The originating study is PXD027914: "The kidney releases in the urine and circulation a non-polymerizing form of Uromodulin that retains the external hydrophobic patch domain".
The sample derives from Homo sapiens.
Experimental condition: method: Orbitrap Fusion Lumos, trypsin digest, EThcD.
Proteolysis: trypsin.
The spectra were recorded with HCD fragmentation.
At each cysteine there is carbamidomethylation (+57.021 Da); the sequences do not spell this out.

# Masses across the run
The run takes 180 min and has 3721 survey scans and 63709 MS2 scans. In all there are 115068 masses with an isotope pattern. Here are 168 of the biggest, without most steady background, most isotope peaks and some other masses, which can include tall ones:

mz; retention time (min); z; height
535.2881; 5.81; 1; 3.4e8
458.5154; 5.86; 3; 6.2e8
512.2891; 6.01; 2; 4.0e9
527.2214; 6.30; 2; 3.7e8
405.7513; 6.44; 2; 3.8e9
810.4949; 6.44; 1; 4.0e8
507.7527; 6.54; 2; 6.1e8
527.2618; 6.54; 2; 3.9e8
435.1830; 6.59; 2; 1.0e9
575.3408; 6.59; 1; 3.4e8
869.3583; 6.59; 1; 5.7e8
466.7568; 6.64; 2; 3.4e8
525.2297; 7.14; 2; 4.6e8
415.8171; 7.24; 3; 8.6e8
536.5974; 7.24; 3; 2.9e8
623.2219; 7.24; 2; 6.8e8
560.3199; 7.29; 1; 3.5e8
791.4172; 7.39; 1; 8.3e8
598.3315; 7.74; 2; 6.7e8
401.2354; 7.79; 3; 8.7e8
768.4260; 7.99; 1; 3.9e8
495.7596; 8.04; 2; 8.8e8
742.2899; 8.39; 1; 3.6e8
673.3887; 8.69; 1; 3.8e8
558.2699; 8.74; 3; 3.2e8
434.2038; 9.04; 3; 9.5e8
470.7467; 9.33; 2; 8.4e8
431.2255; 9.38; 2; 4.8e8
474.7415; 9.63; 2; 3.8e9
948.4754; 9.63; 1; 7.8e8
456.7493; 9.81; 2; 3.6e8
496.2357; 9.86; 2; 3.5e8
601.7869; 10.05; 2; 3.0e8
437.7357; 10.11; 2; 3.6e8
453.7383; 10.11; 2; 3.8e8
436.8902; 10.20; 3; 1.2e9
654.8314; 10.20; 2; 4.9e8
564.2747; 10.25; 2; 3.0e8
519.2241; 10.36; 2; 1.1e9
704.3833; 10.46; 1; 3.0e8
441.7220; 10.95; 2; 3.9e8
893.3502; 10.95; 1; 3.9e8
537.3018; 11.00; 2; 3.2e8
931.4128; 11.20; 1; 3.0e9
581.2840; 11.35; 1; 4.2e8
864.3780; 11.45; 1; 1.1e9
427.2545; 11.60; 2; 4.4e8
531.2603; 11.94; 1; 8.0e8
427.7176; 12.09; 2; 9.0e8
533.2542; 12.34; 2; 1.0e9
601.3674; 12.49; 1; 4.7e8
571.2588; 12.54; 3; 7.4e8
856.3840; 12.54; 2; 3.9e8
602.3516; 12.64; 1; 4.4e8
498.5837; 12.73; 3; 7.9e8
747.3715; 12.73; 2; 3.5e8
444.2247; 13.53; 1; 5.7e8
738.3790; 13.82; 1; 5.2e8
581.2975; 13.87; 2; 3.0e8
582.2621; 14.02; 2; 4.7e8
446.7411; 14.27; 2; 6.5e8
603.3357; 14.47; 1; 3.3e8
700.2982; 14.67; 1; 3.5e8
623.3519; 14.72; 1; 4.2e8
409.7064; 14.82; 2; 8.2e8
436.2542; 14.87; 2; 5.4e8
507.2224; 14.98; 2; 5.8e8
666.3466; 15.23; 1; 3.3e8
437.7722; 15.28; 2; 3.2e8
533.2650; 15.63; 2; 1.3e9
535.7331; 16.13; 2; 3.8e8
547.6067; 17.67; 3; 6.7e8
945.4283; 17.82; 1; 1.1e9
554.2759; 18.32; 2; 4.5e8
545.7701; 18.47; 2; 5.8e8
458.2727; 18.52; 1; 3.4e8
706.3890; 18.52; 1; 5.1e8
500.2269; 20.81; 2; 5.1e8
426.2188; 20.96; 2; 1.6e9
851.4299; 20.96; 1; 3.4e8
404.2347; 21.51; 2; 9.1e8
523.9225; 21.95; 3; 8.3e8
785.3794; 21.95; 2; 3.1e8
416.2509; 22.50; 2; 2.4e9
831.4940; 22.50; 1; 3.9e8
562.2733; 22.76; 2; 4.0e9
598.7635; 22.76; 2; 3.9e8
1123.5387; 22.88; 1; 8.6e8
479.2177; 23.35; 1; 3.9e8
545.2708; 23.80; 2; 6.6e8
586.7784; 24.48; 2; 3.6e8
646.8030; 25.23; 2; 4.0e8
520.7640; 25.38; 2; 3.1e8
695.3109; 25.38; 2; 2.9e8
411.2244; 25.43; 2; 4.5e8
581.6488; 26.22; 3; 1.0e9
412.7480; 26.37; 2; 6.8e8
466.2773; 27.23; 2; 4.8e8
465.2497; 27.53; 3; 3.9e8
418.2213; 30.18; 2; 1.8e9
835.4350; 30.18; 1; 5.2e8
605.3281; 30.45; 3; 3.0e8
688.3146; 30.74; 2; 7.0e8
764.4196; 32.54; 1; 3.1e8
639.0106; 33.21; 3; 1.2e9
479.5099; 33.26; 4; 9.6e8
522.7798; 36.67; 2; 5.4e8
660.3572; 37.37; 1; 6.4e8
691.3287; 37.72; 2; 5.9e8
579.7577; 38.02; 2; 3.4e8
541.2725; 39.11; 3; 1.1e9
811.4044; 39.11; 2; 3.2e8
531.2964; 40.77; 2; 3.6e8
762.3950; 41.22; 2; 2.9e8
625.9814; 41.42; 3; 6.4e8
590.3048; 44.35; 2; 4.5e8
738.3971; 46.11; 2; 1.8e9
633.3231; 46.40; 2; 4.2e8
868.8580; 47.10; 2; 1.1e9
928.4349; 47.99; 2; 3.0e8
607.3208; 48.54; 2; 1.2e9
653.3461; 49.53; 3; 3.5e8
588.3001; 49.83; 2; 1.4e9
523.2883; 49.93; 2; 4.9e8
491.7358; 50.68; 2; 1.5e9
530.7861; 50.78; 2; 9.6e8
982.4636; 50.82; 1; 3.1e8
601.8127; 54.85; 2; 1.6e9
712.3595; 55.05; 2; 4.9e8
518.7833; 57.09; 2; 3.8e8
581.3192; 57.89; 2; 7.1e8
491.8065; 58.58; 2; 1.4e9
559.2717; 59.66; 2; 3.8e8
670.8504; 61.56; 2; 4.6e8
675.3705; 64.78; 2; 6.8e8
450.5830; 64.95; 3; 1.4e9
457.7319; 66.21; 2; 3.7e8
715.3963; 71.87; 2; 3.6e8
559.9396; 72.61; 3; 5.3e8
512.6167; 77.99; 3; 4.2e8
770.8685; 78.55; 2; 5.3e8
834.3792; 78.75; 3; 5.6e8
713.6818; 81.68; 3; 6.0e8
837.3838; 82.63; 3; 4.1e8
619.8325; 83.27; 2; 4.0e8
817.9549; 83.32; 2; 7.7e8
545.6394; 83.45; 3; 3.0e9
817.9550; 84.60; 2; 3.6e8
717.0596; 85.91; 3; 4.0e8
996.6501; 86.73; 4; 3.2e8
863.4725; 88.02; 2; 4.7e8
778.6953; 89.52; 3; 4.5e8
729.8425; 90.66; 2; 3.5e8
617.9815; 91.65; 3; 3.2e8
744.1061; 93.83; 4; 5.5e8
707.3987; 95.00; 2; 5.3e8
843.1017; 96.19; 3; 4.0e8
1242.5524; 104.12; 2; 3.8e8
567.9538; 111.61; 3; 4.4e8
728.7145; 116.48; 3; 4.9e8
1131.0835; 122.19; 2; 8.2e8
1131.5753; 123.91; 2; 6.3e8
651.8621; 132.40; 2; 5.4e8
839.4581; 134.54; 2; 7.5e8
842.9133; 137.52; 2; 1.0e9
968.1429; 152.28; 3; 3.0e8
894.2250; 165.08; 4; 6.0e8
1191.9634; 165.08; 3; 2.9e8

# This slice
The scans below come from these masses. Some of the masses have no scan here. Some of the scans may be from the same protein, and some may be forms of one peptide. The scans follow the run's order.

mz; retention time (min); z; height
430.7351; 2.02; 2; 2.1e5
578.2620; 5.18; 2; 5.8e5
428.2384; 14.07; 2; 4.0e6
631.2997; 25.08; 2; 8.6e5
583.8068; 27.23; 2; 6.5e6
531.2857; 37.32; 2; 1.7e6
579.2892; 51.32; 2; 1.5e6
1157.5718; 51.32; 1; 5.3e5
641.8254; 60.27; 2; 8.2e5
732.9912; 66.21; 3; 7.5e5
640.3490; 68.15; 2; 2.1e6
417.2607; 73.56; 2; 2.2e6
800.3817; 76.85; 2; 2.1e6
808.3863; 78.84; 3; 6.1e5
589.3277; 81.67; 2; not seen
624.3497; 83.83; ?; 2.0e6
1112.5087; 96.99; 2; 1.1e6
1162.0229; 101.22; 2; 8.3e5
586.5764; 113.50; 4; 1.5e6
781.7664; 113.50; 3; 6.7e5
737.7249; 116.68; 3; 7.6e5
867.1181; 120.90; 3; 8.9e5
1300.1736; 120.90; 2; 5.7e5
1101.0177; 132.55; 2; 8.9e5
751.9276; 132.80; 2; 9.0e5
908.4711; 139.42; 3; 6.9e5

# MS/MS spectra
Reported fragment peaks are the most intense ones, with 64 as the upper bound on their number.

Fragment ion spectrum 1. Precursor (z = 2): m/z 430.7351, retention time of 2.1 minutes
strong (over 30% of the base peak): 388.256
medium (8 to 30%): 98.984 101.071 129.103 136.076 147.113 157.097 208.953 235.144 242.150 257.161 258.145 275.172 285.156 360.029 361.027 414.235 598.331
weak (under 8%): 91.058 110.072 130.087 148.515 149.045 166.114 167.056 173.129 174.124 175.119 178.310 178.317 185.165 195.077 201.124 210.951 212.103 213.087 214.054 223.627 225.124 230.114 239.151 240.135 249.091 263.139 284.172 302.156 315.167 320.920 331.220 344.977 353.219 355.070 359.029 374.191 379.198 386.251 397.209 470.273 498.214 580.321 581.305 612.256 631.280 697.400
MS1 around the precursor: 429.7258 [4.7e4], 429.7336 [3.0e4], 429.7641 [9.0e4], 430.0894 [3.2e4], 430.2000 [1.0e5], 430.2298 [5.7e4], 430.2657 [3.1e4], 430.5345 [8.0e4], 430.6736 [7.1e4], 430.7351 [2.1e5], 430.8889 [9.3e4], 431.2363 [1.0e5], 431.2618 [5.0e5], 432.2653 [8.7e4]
Potential peptides: {"YVQSVHK": "highly likely"}
From: FRAS1-related extracellular matrix protein 2 (FREM2, Q5SZK8)
Marked peaks: 101.071: Imm-Q, 110.072: Imm-H, 129.103: y(1)-H2O, 130.087: y(1)-NH3, 136.076: Imm-Y, 147.113: y(1), 235.144: a(2), 263.139: b(2), 284.172: y(2), 470.273: y(4), 580.321: y(5)-H2O, 581.305: y(5)-NH3, 598.331: y(5), 697.400: y(6)

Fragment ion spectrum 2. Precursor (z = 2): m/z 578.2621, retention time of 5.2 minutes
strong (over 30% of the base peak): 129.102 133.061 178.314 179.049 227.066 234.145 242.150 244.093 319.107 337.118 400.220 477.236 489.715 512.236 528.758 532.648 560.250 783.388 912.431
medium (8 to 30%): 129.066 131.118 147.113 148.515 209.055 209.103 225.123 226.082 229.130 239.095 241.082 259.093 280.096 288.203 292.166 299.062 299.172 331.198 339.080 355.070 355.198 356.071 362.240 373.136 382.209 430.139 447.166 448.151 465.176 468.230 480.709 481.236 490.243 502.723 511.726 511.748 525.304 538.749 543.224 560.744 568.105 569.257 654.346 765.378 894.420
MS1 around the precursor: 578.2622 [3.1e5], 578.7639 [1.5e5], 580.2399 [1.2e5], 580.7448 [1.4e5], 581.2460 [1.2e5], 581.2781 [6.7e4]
Potential peptides: {"DQEEEYKSK": "almost certain"}
From: Keratin, type II cytoskeletal 78 (KRT78, Q8N1N4) (or a close relative), a common contaminant
Marked peaks: 129.102: y(1)-H2O, 147.113: y(1), 226.082: b(2)-H2O, 227.066: b(2)-NH3, 234.145: y(2), 244.093: b(2), 362.240: y(3), 373.136: b(3), 511.748: y(8)-H2O^2, 512.236: y(8)-NH3^2, 525.304: y(4), 569.257: parent-H2O^2, 654.346: y(5), 765.378: y(6)-H2O, 783.388: y(6), 894.420: y(7)-H2O, 912.431: y(7)

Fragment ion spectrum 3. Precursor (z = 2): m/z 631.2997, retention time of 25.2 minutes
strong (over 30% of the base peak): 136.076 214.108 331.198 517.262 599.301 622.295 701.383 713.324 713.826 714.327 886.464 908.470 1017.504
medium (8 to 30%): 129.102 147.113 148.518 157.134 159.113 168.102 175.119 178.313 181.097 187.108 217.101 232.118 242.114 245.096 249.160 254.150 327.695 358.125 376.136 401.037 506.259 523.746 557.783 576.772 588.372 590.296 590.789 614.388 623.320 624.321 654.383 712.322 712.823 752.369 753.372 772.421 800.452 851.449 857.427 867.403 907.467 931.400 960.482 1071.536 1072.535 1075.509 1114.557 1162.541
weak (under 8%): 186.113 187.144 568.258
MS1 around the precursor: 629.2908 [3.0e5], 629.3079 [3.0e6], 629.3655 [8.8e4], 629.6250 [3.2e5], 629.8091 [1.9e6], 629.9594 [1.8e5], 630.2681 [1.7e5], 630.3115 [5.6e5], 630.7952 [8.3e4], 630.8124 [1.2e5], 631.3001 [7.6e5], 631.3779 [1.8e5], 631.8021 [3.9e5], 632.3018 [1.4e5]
Potential peptides: {"M(ox)PMNAALGEPSK": "almost certain"}
From: FRAS1-related extracellular matrix protein 2 (FREM2, Q5SZK8)
Marked peaks: 129.102: y(1)-H2O, 147.113: y(1), 181.097: b(2)-CH4SO, 217.101: a(2), 245.096: b(2), 331.198: y(3), 358.125: b(3)-H2O, 376.136: b(3), 517.262: y(5), 557.783: y(11)^2, 568.258: b(6)-CH4SO, 599.301: parent-CH4SO^2, 622.295: parent-H2O^2, 701.383: y(7), 772.421: y(8), 867.403: b(9)-CH4SO, 886.464: y(9), 931.400: b(9), 1017.504: y(10), 1114.557: y(11)

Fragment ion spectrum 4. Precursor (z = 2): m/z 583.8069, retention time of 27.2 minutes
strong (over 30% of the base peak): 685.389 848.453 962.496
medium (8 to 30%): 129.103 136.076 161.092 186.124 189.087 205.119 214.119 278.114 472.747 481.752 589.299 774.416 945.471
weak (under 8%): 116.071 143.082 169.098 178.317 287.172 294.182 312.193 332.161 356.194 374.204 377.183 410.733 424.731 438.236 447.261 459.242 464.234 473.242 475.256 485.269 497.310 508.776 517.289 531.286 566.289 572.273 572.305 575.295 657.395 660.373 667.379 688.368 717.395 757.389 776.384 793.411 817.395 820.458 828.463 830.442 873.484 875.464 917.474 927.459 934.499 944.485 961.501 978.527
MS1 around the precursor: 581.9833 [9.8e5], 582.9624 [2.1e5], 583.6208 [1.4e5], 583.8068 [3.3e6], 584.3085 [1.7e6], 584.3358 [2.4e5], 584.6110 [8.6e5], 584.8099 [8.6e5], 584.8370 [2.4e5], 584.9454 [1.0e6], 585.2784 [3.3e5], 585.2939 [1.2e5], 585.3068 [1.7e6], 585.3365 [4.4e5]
Potential peptides: {"STGKPTLYNVS": "almost certain"}
From: Immunoglobulin mu heavy chain (P0DOX6)
Marked peaks: 136.076: Imm-Y, 161.092: a(2), 186.124: int. GK, 189.087: b(2), 205.119: y(2), 214.119: int. NV, 278.114: int. YN, 287.172: int. TGK, 294.182: int. PTL-H2O, 312.193: int. PTL, 356.194: b(4)-H2O, 374.204: b(4), 377.183: int. YNV, 424.731: b(8)^2, 472.747: b(9)-H2O^2, 473.242: b(9)-NH3^2, 475.256: int. PTLY, 481.752: b(9)^2, 531.286: b(10)^2, 572.305: b(6), 575.295: parent-NH3^2, 589.299: int. PTLYN, 657.395: a(7), 667.379: b(7)-H2O, 685.389: b(7), 688.368: int. PTLYNV, 776.384: y(7)-NH3, 793.411: y(7), 820.458: a(8), 830.442: b(8)-H2O, 848.453: b(8), 934.499: a(9), 944.485: b(9)-H2O, 945.471: b(9)-NH3, 961.501: y(9)-NH3, 962.496: b(9), 978.527: y(9)

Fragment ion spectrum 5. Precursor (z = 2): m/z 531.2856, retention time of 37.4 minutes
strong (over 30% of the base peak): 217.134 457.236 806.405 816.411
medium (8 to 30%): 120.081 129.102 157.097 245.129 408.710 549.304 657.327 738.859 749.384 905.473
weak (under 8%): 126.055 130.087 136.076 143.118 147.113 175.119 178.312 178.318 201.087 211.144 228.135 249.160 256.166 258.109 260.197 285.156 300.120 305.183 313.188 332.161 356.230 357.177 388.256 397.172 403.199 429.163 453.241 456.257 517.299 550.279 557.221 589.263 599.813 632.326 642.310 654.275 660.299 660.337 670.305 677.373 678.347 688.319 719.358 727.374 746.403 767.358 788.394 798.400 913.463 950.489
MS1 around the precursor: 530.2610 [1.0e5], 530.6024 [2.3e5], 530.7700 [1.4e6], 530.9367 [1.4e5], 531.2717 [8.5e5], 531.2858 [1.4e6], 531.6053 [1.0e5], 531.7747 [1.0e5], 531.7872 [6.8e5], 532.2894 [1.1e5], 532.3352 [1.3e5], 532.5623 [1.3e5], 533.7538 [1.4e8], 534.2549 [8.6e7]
Potential peptides: {"GVVGAEPFSAK": "almost certain"}
From: FRAS1-related extracellular matrix protein 2 (FREM2, Q5SZK8)
Marked peaks: 120.081: Imm-F, 129.102: a(2), 130.087: y(1)-NH3, 147.113: y(1), 157.097: b(2), 228.135: int. VGA, 256.166: b(3), 258.109: int. GAE, 305.183: y(3), 313.188: b(4), 332.161: int. PFS, 357.177: int. VGAE, 403.199: int. PFSA, 453.241: y(9)^2, 549.304: y(5), 660.337: y(6)-H2O, 678.347: y(6), 749.384: y(7), 788.394: y(8)-H2O, 806.405: y(8), 905.473: y(9)

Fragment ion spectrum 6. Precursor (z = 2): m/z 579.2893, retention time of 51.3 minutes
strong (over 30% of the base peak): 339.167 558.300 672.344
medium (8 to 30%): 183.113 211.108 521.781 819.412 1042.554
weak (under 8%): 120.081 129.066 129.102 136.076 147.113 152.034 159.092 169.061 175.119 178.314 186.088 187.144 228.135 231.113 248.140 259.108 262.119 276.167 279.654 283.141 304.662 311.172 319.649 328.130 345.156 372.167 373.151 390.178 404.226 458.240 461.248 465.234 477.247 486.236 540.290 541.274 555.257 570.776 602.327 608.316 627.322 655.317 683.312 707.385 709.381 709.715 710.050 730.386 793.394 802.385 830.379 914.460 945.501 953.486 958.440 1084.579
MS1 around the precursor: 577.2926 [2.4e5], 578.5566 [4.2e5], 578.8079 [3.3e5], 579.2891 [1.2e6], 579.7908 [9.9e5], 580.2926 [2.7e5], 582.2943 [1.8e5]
Potential peptides: {"(pyro)-QVQFNPGQTR": "almost certain"}
From: FRAS1-related extracellular matrix protein 2 (FREM2, Q5SZK8)
Marked peaks: 120.081: Imm-F, 175.119: y(1), 183.113: a(2), 211.108: b(2), 228.135: int. VQ, 262.119: int. FN, 276.167: y(2), 279.654: y(5)^2, 311.172: a(3), 339.167: b(3), 390.178: int. QFN, 404.226: y(3), 458.240: a(4), 461.248: y(4), 465.234: y(8)-H2O^2, 486.236: b(4), 540.290: y(5)-H2O, 541.274: y(5)-NH3, 558.300: y(5), 570.776: parent-NH3^2, 655.317: y(6)-NH3, 672.344: y(6), 802.385: y(7)-NH3, 819.412: y(7)
Further peaks fit a co-eluting peptide: GQPREPQVYTLPPSRDELTK (4+, m/z 578.56): 147.113: y(1), 186.088: b(2), 283.141: b(3), 793.394: b(7), 945.501: y(8), 1042.554: y(9)

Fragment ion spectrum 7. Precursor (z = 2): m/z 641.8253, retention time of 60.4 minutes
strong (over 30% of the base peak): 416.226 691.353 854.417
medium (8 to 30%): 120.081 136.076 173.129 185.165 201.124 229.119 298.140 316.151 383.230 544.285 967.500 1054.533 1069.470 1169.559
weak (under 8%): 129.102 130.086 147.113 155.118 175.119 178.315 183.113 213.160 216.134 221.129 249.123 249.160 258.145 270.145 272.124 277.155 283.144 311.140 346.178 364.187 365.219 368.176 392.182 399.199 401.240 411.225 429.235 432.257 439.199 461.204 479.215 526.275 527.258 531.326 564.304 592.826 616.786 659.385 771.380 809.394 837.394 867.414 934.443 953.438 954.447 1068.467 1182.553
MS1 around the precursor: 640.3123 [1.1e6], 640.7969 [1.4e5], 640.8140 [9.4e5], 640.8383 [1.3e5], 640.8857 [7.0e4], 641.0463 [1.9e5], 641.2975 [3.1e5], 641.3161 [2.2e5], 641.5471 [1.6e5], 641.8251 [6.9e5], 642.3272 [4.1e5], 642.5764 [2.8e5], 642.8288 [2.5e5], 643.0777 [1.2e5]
Potential peptides: {"LDSIYFQPGSR": "almost certain"}
From: FRAS1-related extracellular matrix protein 2 (FREM2, Q5SZK8)
Marked peaks: 120.081: Imm-F, 136.076: Imm-Y, 175.119: y(1), 201.124: a(2), 229.119: b(2), 249.160: int. IY-CO, 277.155: int. IY, 283.144: int. YF-CO, 298.140: b(3)-H2O, 311.140: int. YF, 316.151: b(3), 346.178: y(6)^2, 364.187: int. SIY, 399.199: y(4)-NH3, 401.240: a(4), 411.225: b(4)-H2O, 416.226: y(4), 429.235: b(4), 439.199: int. YFQ, 479.215: int. DSIY, 526.275: y(5)-H2O, 527.258: y(5)-NH3, 544.285: y(5), 691.353: y(6), 837.394: y(7)-NH3, 854.417: y(7), 967.500: y(8), 1054.533: y(9), 1169.559: y(10)

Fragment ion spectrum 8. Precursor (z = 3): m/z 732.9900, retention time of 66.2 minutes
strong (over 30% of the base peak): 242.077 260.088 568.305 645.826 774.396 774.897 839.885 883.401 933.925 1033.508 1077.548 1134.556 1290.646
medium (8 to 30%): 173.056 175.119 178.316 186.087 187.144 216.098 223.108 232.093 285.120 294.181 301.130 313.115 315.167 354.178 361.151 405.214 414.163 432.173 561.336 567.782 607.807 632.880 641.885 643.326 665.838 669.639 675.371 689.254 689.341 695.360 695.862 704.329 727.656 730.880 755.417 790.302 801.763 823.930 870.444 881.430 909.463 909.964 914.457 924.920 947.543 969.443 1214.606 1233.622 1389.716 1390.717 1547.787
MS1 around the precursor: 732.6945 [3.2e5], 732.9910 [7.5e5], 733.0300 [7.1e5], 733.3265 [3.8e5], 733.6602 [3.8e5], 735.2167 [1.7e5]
Potential peptides: {"DGSATSGEDYHPVSEEIEFK": "almost certain"}
From: FRAS1-related extracellular matrix protein 2 (FREM2, Q5SZK8)
Marked peaks: 173.056: b(2), 216.098: int. GSA, 232.093: a(3), 242.077: b(3)-H2O, 260.088: b(3), 294.181: y(2), 313.115: b(4)-H2O, 405.214: y(3)-H2O, 414.163: b(5)-H2O, 432.173: b(5), 607.807: y(10)^2, 689.341: y(11)^2, 839.885: y(14)^2, 881.430: y(7), 883.401: y(15)^2, 924.920: y(16)-H2O^2, 933.925: y(16)^2, 969.443: y(17)^2, 1077.548: y(9), 1214.606: y(10)

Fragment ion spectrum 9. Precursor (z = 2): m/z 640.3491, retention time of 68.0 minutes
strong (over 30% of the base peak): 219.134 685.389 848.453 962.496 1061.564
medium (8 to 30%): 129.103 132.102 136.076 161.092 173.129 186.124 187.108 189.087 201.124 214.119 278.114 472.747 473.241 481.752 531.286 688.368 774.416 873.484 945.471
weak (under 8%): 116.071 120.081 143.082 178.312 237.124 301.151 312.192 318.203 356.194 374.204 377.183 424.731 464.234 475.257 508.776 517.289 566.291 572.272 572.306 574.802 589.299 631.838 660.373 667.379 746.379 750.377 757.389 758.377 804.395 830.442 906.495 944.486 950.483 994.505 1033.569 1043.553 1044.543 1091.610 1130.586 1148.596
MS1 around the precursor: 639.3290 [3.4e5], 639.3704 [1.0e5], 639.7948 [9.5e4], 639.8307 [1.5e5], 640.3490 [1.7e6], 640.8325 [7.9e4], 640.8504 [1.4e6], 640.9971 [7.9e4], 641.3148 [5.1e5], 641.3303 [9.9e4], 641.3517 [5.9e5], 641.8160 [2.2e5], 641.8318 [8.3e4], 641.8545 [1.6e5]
Against scan 4, this peptide measures about 113.08 Da heavier. Recurring here: that scan's b(4), b(6), b(7), b(8), b(8)^2, b(9), b(9)^2 and b(10)^2. Moved by the same mass: scan 4's y(2) to 318.203 (y(3) here), y(7) to 906.495 (y(8) here), y(9) to 1091.610 (y(10) here).
Potential peptides: {"STGKPTLYNVSL": "almost certain"}
From: Immunoglobulin mu heavy chain (P0DOX6)
Marked peaks: 132.102: y(1), 136.076: Imm-Y, 161.092: a(2), 186.124: int. GK, 187.108: int. VS, 189.087: b(2), 201.124: y(2)-H2O, 214.119: int. NV, 219.134: y(2), 278.114: int. YN, 301.151: int. NVS, 312.192: int. PTL, 318.203: y(3), 356.194: b(4)-H2O, 374.204: b(4), 377.183: int. YNV, 424.731: b(8)^2, 472.747: b(9)-H2O^2, 473.241: b(9)-NH3^2, 475.257: int. PTLY, 481.752: b(9)^2, 531.286: b(10)^2, 566.291: b(11)-NH3^2, 572.306: b(6), 574.802: b(11)^2, 589.299: int. PTLYN, 631.838: parent-NH3^2, 667.379: b(7)-H2O, 685.389: b(7), 688.368: int. PTLYNV, 830.442: b(8)-H2O, 848.453: b(8), 906.495: y(8), 944.486: b(9)-H2O, 945.471: b(9)-NH3, 962.496: b(9), 1033.569: a(10), 1043.553: b(10)-H2O, 1044.543: b(10)-NH3, 1061.564: b(10), 1091.610: y(10), 1130.586: b(11)-H2O, 1148.596: b(11)

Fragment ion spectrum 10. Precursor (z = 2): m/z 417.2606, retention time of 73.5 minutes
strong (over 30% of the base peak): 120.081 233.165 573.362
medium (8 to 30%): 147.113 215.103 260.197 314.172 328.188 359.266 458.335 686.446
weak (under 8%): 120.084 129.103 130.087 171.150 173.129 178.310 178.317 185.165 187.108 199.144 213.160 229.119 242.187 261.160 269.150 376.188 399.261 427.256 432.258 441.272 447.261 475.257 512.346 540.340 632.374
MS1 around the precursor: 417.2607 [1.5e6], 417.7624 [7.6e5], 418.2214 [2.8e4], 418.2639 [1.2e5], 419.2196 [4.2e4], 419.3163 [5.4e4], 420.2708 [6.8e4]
Potential peptides: {"FLDVVLK": "almost certain"}
From: FRAS1-related extracellular matrix protein 2 (FREM2, Q5SZK8)
Marked peaks: 120.081: Imm-F, 129.103: y(1)-H2O, 130.087: y(1)-NH3, 147.113: y(1), 171.150: int. VV-CO, 185.165: int. VL-CO, 187.108: int. DV-CO, 199.144: int. VV, 213.160: int. VL, 215.103: int. DV, 229.119: int. LD, 233.165: a(2), 242.187: y(2)-H2O, 260.197: y(2), 261.160: b(2), 314.172: int. DVV, 328.188: int. LDV, 359.266: y(3), 376.188: b(3), 427.256: int. LDVV, 447.261: a(4), 458.335: y(4), 475.257: b(4), 573.362: y(5), 686.446: y(6)

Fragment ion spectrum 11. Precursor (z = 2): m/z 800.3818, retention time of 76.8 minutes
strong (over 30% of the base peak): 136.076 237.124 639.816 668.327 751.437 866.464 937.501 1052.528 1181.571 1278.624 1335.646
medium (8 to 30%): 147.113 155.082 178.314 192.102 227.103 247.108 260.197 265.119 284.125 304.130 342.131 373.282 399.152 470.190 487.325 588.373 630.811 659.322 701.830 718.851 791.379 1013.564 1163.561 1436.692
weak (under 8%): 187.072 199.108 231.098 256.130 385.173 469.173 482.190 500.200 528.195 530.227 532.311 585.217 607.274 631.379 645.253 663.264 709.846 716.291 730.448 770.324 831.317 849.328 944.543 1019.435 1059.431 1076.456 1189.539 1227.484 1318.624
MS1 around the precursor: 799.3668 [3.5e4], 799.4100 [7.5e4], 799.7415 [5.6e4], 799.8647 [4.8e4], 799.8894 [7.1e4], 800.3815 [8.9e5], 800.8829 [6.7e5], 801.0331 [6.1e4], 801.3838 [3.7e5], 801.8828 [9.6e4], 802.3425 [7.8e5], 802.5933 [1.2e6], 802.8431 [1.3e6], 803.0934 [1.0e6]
Potential peptides: {"YTGPEDADYTNLIK": "almost certain"}
From: FRAS1-related extracellular matrix protein 2 (FREM2, Q5SZK8)
Marked peaks: 136.076: Imm-Y, 147.113: y(1), 155.082: int. GP, 187.072: int. DA, 199.108: int. PE-CO, 227.103: int. PE, 237.124: a(2), 247.108: b(2)-H2O, 256.130: int. TGP, 260.197: y(2), 265.119: b(2), 284.125: int. GPE, 304.130: b(3)-H2O, 342.131: int. PED, 373.282: y(3), 385.173: int. TGPE, 399.152: int. GPED, 487.325: y(4), 528.195: int. PEDAD, 530.227: b(5)-H2O, 588.373: y(5), 630.811: y(11)-H2O^2, 639.816: y(11)^2, 645.253: b(6)-H2O, 659.322: y(12)-H2O^2, 663.264: b(6), 668.327: y(12)^2, 709.846: y(13)-H2O^2, 716.291: b(7)-H2O, 718.851: y(13)^2, 751.437: y(6), 791.379: parent-H2O^2, 831.317: b(8)-H2O, 849.328: b(8), 866.464: y(7), 937.501: y(8), 1052.528: y(9), 1163.561: y(10)-H2O, 1181.571: y(10), 1227.484: b(11), 1278.624: y(11), 1318.624: y(12)-NH3, 1335.646: y(12), 1436.692: y(13)

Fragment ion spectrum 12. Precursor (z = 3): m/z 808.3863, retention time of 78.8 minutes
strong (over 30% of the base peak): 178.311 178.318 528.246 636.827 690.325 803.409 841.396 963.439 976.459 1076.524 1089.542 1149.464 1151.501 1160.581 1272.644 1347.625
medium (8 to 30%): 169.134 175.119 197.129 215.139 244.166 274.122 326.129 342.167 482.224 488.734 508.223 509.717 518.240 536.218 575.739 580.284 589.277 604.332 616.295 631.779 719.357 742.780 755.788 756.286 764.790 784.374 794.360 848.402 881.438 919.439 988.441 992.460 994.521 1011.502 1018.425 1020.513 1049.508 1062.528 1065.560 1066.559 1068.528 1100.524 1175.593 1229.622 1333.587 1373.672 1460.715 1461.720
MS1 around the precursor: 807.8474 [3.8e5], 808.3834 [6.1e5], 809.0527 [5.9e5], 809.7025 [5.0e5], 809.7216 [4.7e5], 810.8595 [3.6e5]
Potential peptides: {"AKESAEPMSGYPVICITACNPK": "almost certain"}
From: FRAS1-related extracellular matrix protein 2 (FREM2, Q5SZK8)
Marked peaks: 244.166: y(2), 482.224: y(8)^2, 518.240: y(4), 536.218: int. PMSGY, 589.277: y(5), 616.295: b(6), 636.827: y(11)^2, 690.325: y(6), 803.409: y(7), 963.439: y(8), 988.441: b(10), 1076.524: y(9), 1151.501: b(11), 1175.593: y(10), 1272.644: y(11), 1347.625: b(13), 1460.715: b(14), 1461.720: b(14) 13C

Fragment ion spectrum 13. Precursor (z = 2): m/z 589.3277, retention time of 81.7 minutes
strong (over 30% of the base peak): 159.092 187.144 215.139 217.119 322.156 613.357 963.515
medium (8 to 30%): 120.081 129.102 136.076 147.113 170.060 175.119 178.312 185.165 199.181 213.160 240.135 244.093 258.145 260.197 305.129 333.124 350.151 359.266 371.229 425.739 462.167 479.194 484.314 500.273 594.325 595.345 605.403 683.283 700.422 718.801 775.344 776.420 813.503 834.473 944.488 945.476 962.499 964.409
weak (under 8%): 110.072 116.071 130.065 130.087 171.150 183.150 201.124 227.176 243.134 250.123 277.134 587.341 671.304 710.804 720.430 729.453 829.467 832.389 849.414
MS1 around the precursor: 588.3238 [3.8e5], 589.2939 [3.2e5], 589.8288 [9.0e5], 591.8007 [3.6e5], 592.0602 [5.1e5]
Potential peptides: {"TLENDFVVLK": "almost certain"}
From: Keratin, type II cytoskeletal 78 (KRT78, Q8N1N4) (or a close relative), a common contaminant
Marked peaks: 120.081: Imm-F, 129.102: y(1)-H2O, 130.087: y(1)-NH3, 147.113: y(1), 187.144: a(2), 215.139: b(2), 260.197: y(2), 359.266: y(3), 605.403: y(5), 720.430: y(6), 834.473: y(7), 963.515: y(8)

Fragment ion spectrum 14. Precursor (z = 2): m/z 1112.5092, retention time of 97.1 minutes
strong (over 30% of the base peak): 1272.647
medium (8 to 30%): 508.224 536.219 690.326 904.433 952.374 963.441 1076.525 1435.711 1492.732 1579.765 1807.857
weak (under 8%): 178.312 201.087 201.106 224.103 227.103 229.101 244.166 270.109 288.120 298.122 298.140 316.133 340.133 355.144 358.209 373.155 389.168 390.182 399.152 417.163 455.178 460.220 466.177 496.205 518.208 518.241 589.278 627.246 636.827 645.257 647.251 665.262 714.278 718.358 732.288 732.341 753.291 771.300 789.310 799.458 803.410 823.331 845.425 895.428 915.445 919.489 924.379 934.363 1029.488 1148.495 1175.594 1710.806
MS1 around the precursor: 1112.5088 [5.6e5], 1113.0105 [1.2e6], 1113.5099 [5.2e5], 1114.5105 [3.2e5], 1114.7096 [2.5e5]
Against scan 12, the neutral mass is about 199.13 Da lighter. The peaks in common include that scan's y(5), y(6), y(7), y(8), y(9), y(10), y(11) and y(11)^2. Shifted by that mass: scan 12's b(6) to 417.163 (b(4) here), b(10) to 789.310 (b(8) here), b(11) to 952.374 (b(9) here), b(13) to 1148.495 (b(11) here).
Potential peptides: {"ESAEPMSGYPVICITACNPK": "almost certain"}
From: FRAS1-related extracellular matrix protein 2 (FREM2, Q5SZK8)
Marked peaks: 201.087: int. AE, 201.106: int. PM-CO, 227.103: int. EP, 229.101: int. PM, 244.166: y(2), 270.109: b(3)-H2O, 288.120: b(3), 298.122: int. PMS-H2O, 298.140: int. AEP, 316.133: int. PMS, 358.209: y(3), 373.155: int. PMSG, 389.168: a(4), 399.152: b(4)-H2O, 417.163: b(4), 496.205: b(5)-H2O, 518.241: y(4), 536.219: int. PMSGY, 589.278: y(5), 627.246: b(6)-H2O, 636.827: y(11)^2, 645.257: b(6), 690.326: y(6), 714.278: b(7)-H2O, 718.358: y(12)^2, 732.288: b(7), 771.300: b(8)-H2O, 789.310: b(8), 803.410: y(7), 895.428: y(16)-H2O^2, 904.433: y(16)^2, 924.379: a(9), 934.363: b(9)-H2O, 952.374: b(9), 963.441: y(8), 1076.525: y(9), 1148.495: b(11), 1175.594: y(10), 1272.647: y(11), 1435.711: y(12), 1492.732: y(13), 1579.765: y(14), 1710.806: y(15), 1807.857: y(16)

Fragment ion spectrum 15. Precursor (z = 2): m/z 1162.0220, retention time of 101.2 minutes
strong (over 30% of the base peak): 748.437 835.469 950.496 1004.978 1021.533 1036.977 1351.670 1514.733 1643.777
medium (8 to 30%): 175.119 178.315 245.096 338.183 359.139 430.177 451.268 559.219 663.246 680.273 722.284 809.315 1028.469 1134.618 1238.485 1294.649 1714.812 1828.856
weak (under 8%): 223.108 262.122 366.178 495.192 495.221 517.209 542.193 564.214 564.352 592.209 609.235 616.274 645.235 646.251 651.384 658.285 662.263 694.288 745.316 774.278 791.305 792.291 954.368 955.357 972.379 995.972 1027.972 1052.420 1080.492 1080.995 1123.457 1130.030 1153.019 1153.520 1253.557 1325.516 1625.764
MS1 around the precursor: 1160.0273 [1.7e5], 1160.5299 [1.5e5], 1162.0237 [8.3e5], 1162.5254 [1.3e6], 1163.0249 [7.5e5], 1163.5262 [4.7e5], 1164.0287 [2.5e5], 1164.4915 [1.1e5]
Potential peptides: {"YSPM(ox)NAEYGCLADSPSLLYR": "almost certain"}
From: FRAS1-related extracellular matrix protein 2 (FREM2, Q5SZK8)
Marked peaks: 175.119: y(1), 223.108: a(2), 245.096: int. PM(ox), 338.183: y(2), 359.139: int. PM(ox)N, 430.177: int. PM(ox)NA, 451.268: y(3), 495.192: b(4), 559.219: int. PM(ox)NAE, 564.352: y(4), 592.209: b(5)-NH3, 609.235: b(5), 616.274: b(6)-CH4SO, 651.384: y(5), 662.263: b(6)-H2O, 663.246: b(6)-NH3, 680.273: b(6), 722.284: int. PM(ox)NAEY, 745.316: b(7)-CH4SO, 748.437: y(6), 791.305: b(7)-H2O, 792.291: b(7)-NH3, 809.315: b(7), 835.469: y(7), 950.496: y(8), 954.368: b(8)-H2O, 955.357: b(8)-NH3, 972.379: b(8), 1004.978: y(18)-CH4SO^2, 1021.533: y(9), 1027.972: y(18)-H2O^2, 1028.469: y(18)-NH3^2, 1036.977: y(18)^2, 1080.492: y(19)^2, 1080.995: y(19)^2 13C, 1130.030: parent-CH4SO^2, 1134.618: y(10), 1153.019: parent-H2O^2, 1153.520: parent-NH3^2, 1294.649: y(11), 1351.670: y(12), 1514.733: y(13), 1625.764: y(14)-H2O, 1643.777: y(14), 1714.812: y(15), 1828.856: y(16)

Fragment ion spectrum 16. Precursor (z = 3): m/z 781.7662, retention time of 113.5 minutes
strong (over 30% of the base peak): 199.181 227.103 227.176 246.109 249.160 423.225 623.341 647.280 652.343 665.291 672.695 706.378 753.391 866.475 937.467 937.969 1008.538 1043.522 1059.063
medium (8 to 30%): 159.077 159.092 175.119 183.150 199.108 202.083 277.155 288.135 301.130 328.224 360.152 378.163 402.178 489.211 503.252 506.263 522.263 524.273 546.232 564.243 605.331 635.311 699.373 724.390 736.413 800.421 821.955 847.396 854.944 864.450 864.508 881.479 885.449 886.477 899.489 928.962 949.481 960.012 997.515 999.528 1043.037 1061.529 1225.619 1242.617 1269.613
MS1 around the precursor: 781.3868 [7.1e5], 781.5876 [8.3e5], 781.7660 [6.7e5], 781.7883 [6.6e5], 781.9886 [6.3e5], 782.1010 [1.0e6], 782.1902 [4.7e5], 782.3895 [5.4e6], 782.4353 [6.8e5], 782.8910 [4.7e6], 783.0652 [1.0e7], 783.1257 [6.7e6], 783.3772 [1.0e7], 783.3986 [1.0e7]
Potential peptides: {"LITPFELTVEDRDTPDKLLK": "highly likely"}
From: FRAS1-related extracellular matrix protein 2 (FREM2, Q5SZK8)
Marked peaks: 199.181: a(2), 227.176: b(2), 328.224: b(3), 672.695: y(17)^3, 699.373: b(12)-NH3^2, 706.378: y(12)-NH3^2, 821.955: y(14)^2, 864.450: b(15)^2, 886.477: y(15)^2, 960.012: y(16)^2, 999.528: y(17)-H2O^2, 1008.538: y(17)^2, 1059.063: y(18)^2
Further peaks fit a co-eluting peptide: REHSLIKPYQGVGSSSM(ox)PLWDFQGSTMLTSQYVR (5+, m/z 781.19): 175.119: y(1), 652.343: y(5), 736.413: b(6), 753.391: y(6), 864.508: b(7), 866.475: y(7), 997.515: y(8), 1242.617: y(11)

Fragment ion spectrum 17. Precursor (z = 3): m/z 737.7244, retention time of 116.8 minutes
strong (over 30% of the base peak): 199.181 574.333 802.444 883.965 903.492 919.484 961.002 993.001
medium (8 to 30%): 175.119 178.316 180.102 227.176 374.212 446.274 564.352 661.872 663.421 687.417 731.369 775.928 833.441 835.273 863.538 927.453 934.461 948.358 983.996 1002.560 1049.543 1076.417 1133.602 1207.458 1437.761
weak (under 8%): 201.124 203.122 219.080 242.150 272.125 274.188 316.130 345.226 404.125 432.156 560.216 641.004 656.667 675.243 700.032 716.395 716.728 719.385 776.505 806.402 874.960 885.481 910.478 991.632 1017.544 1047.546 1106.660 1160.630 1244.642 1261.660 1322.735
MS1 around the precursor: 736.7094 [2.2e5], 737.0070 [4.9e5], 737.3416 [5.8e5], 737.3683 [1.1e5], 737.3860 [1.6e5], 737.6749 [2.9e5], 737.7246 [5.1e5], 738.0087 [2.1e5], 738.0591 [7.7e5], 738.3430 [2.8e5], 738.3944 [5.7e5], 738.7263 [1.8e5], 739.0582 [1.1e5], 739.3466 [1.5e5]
Potential peptides: {"ILM(ox)ATDLDSEDKSLVYIIR": "almost certain"}
From: FRAS1-related extracellular matrix protein 2 (FREM2, Q5SZK8)
Marked peaks: 175.119: y(1), 199.181: a(2), 201.124: int. SL, 219.080: int. M(ox)A, 227.176: b(2), 374.212: b(3), 564.352: y(4), 661.872: y(11)^2, 663.421: y(5), 700.032: y(18)^3, 716.395: parent-CH4SO^3, 716.728: parent-CH4SO^3 13C, 719.385: y(12)^2, 775.928: y(13)^2, 776.505: y(6), 833.441: y(14)^2, 863.538: y(7), 874.960: y(15)-H2O^2, 883.965: y(15)^2, 910.478: y(16)-H2O^2, 919.484: y(16)^2, 961.002: y(17)-CH4SO^2, 983.996: y(17)-H2O^2, 991.632: y(8), 993.001: y(17)^2, 1017.544: y(18)-CH4SO^2, 1049.543: y(18)^2, 1106.660: y(9), 1322.735: y(11), 1437.761: y(12)

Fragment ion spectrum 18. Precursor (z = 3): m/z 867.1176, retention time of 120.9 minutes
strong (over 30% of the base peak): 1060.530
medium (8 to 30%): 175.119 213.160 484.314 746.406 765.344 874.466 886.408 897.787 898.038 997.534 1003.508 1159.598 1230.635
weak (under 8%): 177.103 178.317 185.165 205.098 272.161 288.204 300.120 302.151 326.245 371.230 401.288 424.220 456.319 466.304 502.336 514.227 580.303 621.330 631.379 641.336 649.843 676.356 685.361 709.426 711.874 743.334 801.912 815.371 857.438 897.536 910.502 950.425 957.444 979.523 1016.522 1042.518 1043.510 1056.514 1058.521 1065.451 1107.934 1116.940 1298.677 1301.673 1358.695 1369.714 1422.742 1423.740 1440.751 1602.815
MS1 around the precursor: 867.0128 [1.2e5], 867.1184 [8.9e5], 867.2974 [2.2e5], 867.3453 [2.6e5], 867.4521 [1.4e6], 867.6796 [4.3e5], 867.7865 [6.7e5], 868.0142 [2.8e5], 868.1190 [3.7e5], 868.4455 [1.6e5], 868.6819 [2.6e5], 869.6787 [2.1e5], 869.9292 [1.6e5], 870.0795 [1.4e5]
Potential peptides: {"LVLGTPQSNSPFGAAVGEQN(deam)ETLIR": "almost certain"}
From: FRAS1-related extracellular matrix protein 2 (FREM2, Q5SZK8)
Marked peaks: 175.119: y(1), 177.103: int. FG-CO, 185.165: a(2), 205.098: int. FG, 213.160: b(2), 272.161: int. LGT, 288.204: y(2), 302.151: int. PFG, 326.245: b(3), 371.230: int. VLGT, 401.288: y(3), 456.319: a(5), 466.304: b(5)-H2O, 484.314: b(5), 502.336: y(4), 514.227: int. PQSNS, 580.303: y(10)^2, 631.379: y(5), 709.426: b(7), 746.406: y(6), 801.912: y(15)^2, 857.438: y(7)-NH3, 874.466: y(7), 910.502: b(9), 979.523: b(10)-H2O, 997.534: b(10), 1003.508: y(8), 1042.518: y(9)-H2O, 1043.510: y(9)-NH3, 1058.521: y(20)^2, 1060.530: y(9), 1159.598: y(10), 1230.635: y(11), 1298.677: b(13), 1301.673: y(12), 1358.695: y(13), 1369.714: b(14), 1422.742: b(15)-H2O, 1423.740: b(15)-H2O 13C, 1440.751: b(15), 1602.815: y(15)

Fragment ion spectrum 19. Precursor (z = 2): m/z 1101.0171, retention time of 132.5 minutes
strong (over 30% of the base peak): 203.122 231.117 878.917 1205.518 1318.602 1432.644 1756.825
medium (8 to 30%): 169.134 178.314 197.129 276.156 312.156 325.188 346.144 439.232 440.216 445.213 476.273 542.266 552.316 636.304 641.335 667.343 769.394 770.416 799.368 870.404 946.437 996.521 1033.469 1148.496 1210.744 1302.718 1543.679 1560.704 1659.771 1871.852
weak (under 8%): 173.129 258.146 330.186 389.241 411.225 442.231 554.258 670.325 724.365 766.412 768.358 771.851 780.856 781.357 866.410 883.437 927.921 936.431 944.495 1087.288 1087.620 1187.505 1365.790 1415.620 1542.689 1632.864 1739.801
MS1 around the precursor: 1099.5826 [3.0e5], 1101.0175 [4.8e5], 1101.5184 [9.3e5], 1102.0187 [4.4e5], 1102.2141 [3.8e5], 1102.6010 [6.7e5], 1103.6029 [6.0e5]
Potential peptides: {"VMVDPVQNLGDSFYCSIEK": "almost certain"}
From: FRAS1-related extracellular matrix protein 2 (FREM2, Q5SZK8)
Marked peaks: 169.134: int. PV-CO, 197.129: int. PV, 203.122: a(2), 231.117: b(2), 258.146: y(2)-H2O, 276.156: y(2), 312.156: int. VDP, 325.188: int. PVQ, 330.186: b(3), 346.144: int. MVD, 389.241: y(3), 411.225: int. VDPV, 439.232: int. PVQN, 440.216: int. DPVQ, 445.213: b(4), 476.273: y(4), 542.266: b(5), 552.316: int. PVQNL, 636.304: y(5), 641.335: b(6), 769.394: b(7), 771.851: y(13)-H2O^2, 780.856: y(13)^2, 781.357: y(6)-H2O, 799.368: y(6), 866.410: b(8)-NH3, 870.404: y(15)-NH3^2, 878.917: y(15)^2, 883.437: b(8), 927.921: y(16)-NH3^2, 936.431: y(16)^2, 946.437: y(7), 996.521: b(9), 1033.469: y(8), 1148.496: y(9), 1187.505: y(10)-H2O, 1205.518: y(10), 1318.602: y(11), 1415.620: y(12)-NH3, 1432.644: y(12), 1542.689: y(13)-H2O, 1543.679: y(13)-NH3, 1560.704: y(13), 1659.771: y(14), 1739.801: y(15)-NH3, 1756.825: y(15), 1871.852: y(16)

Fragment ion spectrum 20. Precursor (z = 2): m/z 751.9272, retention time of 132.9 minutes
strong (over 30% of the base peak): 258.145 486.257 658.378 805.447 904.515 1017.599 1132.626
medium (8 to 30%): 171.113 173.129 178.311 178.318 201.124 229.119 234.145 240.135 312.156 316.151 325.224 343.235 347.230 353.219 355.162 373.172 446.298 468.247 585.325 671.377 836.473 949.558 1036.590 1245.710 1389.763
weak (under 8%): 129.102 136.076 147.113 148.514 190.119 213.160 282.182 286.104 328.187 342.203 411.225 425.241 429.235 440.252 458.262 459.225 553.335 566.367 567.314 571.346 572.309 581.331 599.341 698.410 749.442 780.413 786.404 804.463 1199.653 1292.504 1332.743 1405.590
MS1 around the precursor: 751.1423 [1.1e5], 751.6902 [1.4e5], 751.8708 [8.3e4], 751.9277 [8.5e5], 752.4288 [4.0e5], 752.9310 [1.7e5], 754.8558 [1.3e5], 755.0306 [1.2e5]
Potential peptides: {"IGSIDIVFPDVISK": "almost certain"}
From: FRAS1-related extracellular matrix protein 2 (FREM2, Q5SZK8)
Marked peaks: 129.102: y(1)-H2O, 147.113: y(1), 171.113: b(2), 173.129: int. SI-CO, 201.124: int. SI, 213.160: int. IV, 229.119: int. ID, 234.145: y(2), 240.135: b(3)-H2O, 258.145: b(3), 312.156: int. PDV, 316.151: int. SID, 328.187: int. DIV, 342.203: int. IDI, 347.230: y(3), 353.219: b(4)-H2O, 373.172: int. GSID, 425.241: int. PDVI, 429.235: int. SIDI, 446.298: y(4), 458.262: a(5), 459.225: int. VFPD, 468.247: b(5)-H2O, 486.257: b(5), 571.346: a(6), 581.331: b(6)-H2O, 599.341: b(6), 658.378: y(6), 698.410: b(7), 805.447: y(7), 904.515: y(8), 1017.599: y(9), 1132.626: y(10), 1245.710: y(11), 1332.743: y(12), 1389.763: y(13)

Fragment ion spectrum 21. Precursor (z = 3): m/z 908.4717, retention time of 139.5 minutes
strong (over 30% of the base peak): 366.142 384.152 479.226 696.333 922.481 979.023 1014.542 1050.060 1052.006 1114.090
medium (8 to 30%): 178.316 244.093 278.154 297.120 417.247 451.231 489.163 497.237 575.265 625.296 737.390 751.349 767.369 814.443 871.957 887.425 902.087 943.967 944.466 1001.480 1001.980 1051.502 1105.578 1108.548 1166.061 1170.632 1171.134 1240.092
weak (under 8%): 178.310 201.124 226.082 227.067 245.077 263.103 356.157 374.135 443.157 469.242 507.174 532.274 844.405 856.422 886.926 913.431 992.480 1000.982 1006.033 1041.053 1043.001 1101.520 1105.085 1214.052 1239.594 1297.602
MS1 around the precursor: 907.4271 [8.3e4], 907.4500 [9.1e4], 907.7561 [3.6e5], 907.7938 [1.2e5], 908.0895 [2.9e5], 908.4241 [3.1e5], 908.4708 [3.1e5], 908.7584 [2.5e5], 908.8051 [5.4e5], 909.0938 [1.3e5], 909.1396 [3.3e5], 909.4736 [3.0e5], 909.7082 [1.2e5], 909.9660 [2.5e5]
Potential peptides: {"(pyro)-QNASLQAAITDAEQRGELALKDAQAK": "highly likely"}
From: Keratin, type II cytoskeletal 78 (KRT78, Q8N1N4) (or a close relative), a common contaminant
Marked peaks: 201.124: y(2)-NH3, 226.082: b(2), 297.120: b(3), 356.157: a(4), 366.142: b(4)-H2O, 384.152: b(4), 417.247: y(4), 469.242: a(5), 479.226: b(5)-H2O, 497.237: b(5), 532.274: y(5), 625.296: b(6), 696.333: b(7), 767.369: b(8), 814.443: y(15)^2, 871.957: y(16)^2, 922.481: y(17)^2, 979.023: y(18)^2, 1006.033: y(19)-NH3^2, 1014.542: y(19)^2, 1041.053: y(20)-H2O^2, 1050.060: y(20)^2, 1105.085: y(21)-H2O^2, 1105.578: y(21)-NH3^2, 1114.090: y(21)^2, 1170.632: y(22)^2, 1171.134: y(22)^2 13C

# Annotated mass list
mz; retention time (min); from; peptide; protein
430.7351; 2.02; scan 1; YVQSVHK; FREM2
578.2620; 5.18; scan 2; DQEEEYKSK; KRT78 (or a close relative), a contaminant
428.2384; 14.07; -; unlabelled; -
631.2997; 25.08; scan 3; M(ox)PMNAALGEPSK; FREM2
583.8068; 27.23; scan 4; STGKPTLYNVS; Immunoglobulin mu heavy chain (P0DOX6)
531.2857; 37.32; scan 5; GVVGAEPFSAK; FREM2
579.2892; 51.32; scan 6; (pyro)-QVQFNPGQTR; FREM2
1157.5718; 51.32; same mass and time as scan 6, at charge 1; (pyro)-QVQFNPGQTR; FREM2
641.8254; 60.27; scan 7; LDSIYFQPGSR; FREM2
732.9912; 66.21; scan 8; DGSATSGEDYHPVSEEIEFK; FREM2
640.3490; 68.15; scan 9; STGKPTLYNVSL; Immunoglobulin mu heavy chain (P0DOX6)
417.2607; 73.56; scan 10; FLDVVLK; FREM2
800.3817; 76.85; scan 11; YTGPEDADYTNLIK; FREM2
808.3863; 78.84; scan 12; AKESAEPMSGYPVICITACNPK; FREM2
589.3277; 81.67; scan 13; TLENDFVVLK; KRT78 (or a close relative), a contaminant
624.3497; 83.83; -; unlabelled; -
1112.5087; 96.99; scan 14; ESAEPMSGYPVICITACNPK; FREM2
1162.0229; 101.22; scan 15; YSPM(ox)NAEYGCLADSPSLLYR; FREM2
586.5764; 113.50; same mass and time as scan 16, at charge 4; LITPFELTVEDRDTPDKLLK; FREM2
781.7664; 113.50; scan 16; LITPFELTVEDRDTPDKLLK; FREM2
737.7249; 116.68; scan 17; ILM(ox)ATDLDSEDKSLVYIIR; FREM2
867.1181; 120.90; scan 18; LVLGTPQSNSPFGAAVGEQN(deam)ETLIR; FREM2
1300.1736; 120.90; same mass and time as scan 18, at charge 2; LVLGTPQSNSPFGAAVGEQN(deam)ETLIR; FREM2
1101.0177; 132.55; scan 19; VMVDPVQNLGDSFYCSIEK; FREM2
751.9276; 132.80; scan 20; IGSIDIVFPDVISK; FREM2
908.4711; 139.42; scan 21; (pyro)-QNASLQAAITDAEQRGELALKDAQAK; KRT78 (or a close relative), a contaminant

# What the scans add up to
- Scans 1, 3, 5, 6, 7, 8, 10, 11, 12, 14, 15, 16, 17, 18, 19 and 20: 16 peptides of FRAS1-related extracellular matrix protein 2 (FREM2, Q5SZK8). These scans cover residues 1148-1154, 1326-1344, 1414-1427, 1550-1569, 1786-1792, 1825-1834, 2104-2115, 2217-2241, 2294-2313, 2389-2410, 2467-2477, 2515-2525, 2528-2541, 2898-2916 and 2930-2949 of its 3169 residues.
- Scans 2, 13 and 21: 3 peptides of Keratin, type II cytoskeletal 78 (KRT78, Q8N1N4), a common contaminant. These scans cover residues 192-200, 210-219 and 349-374 of its 520 residues.
- Scans 4 and 9: 2 peptides of Immunoglobulin mu heavy chain (P0DOX6). These scans cover residues 555-566 of its 576 residues.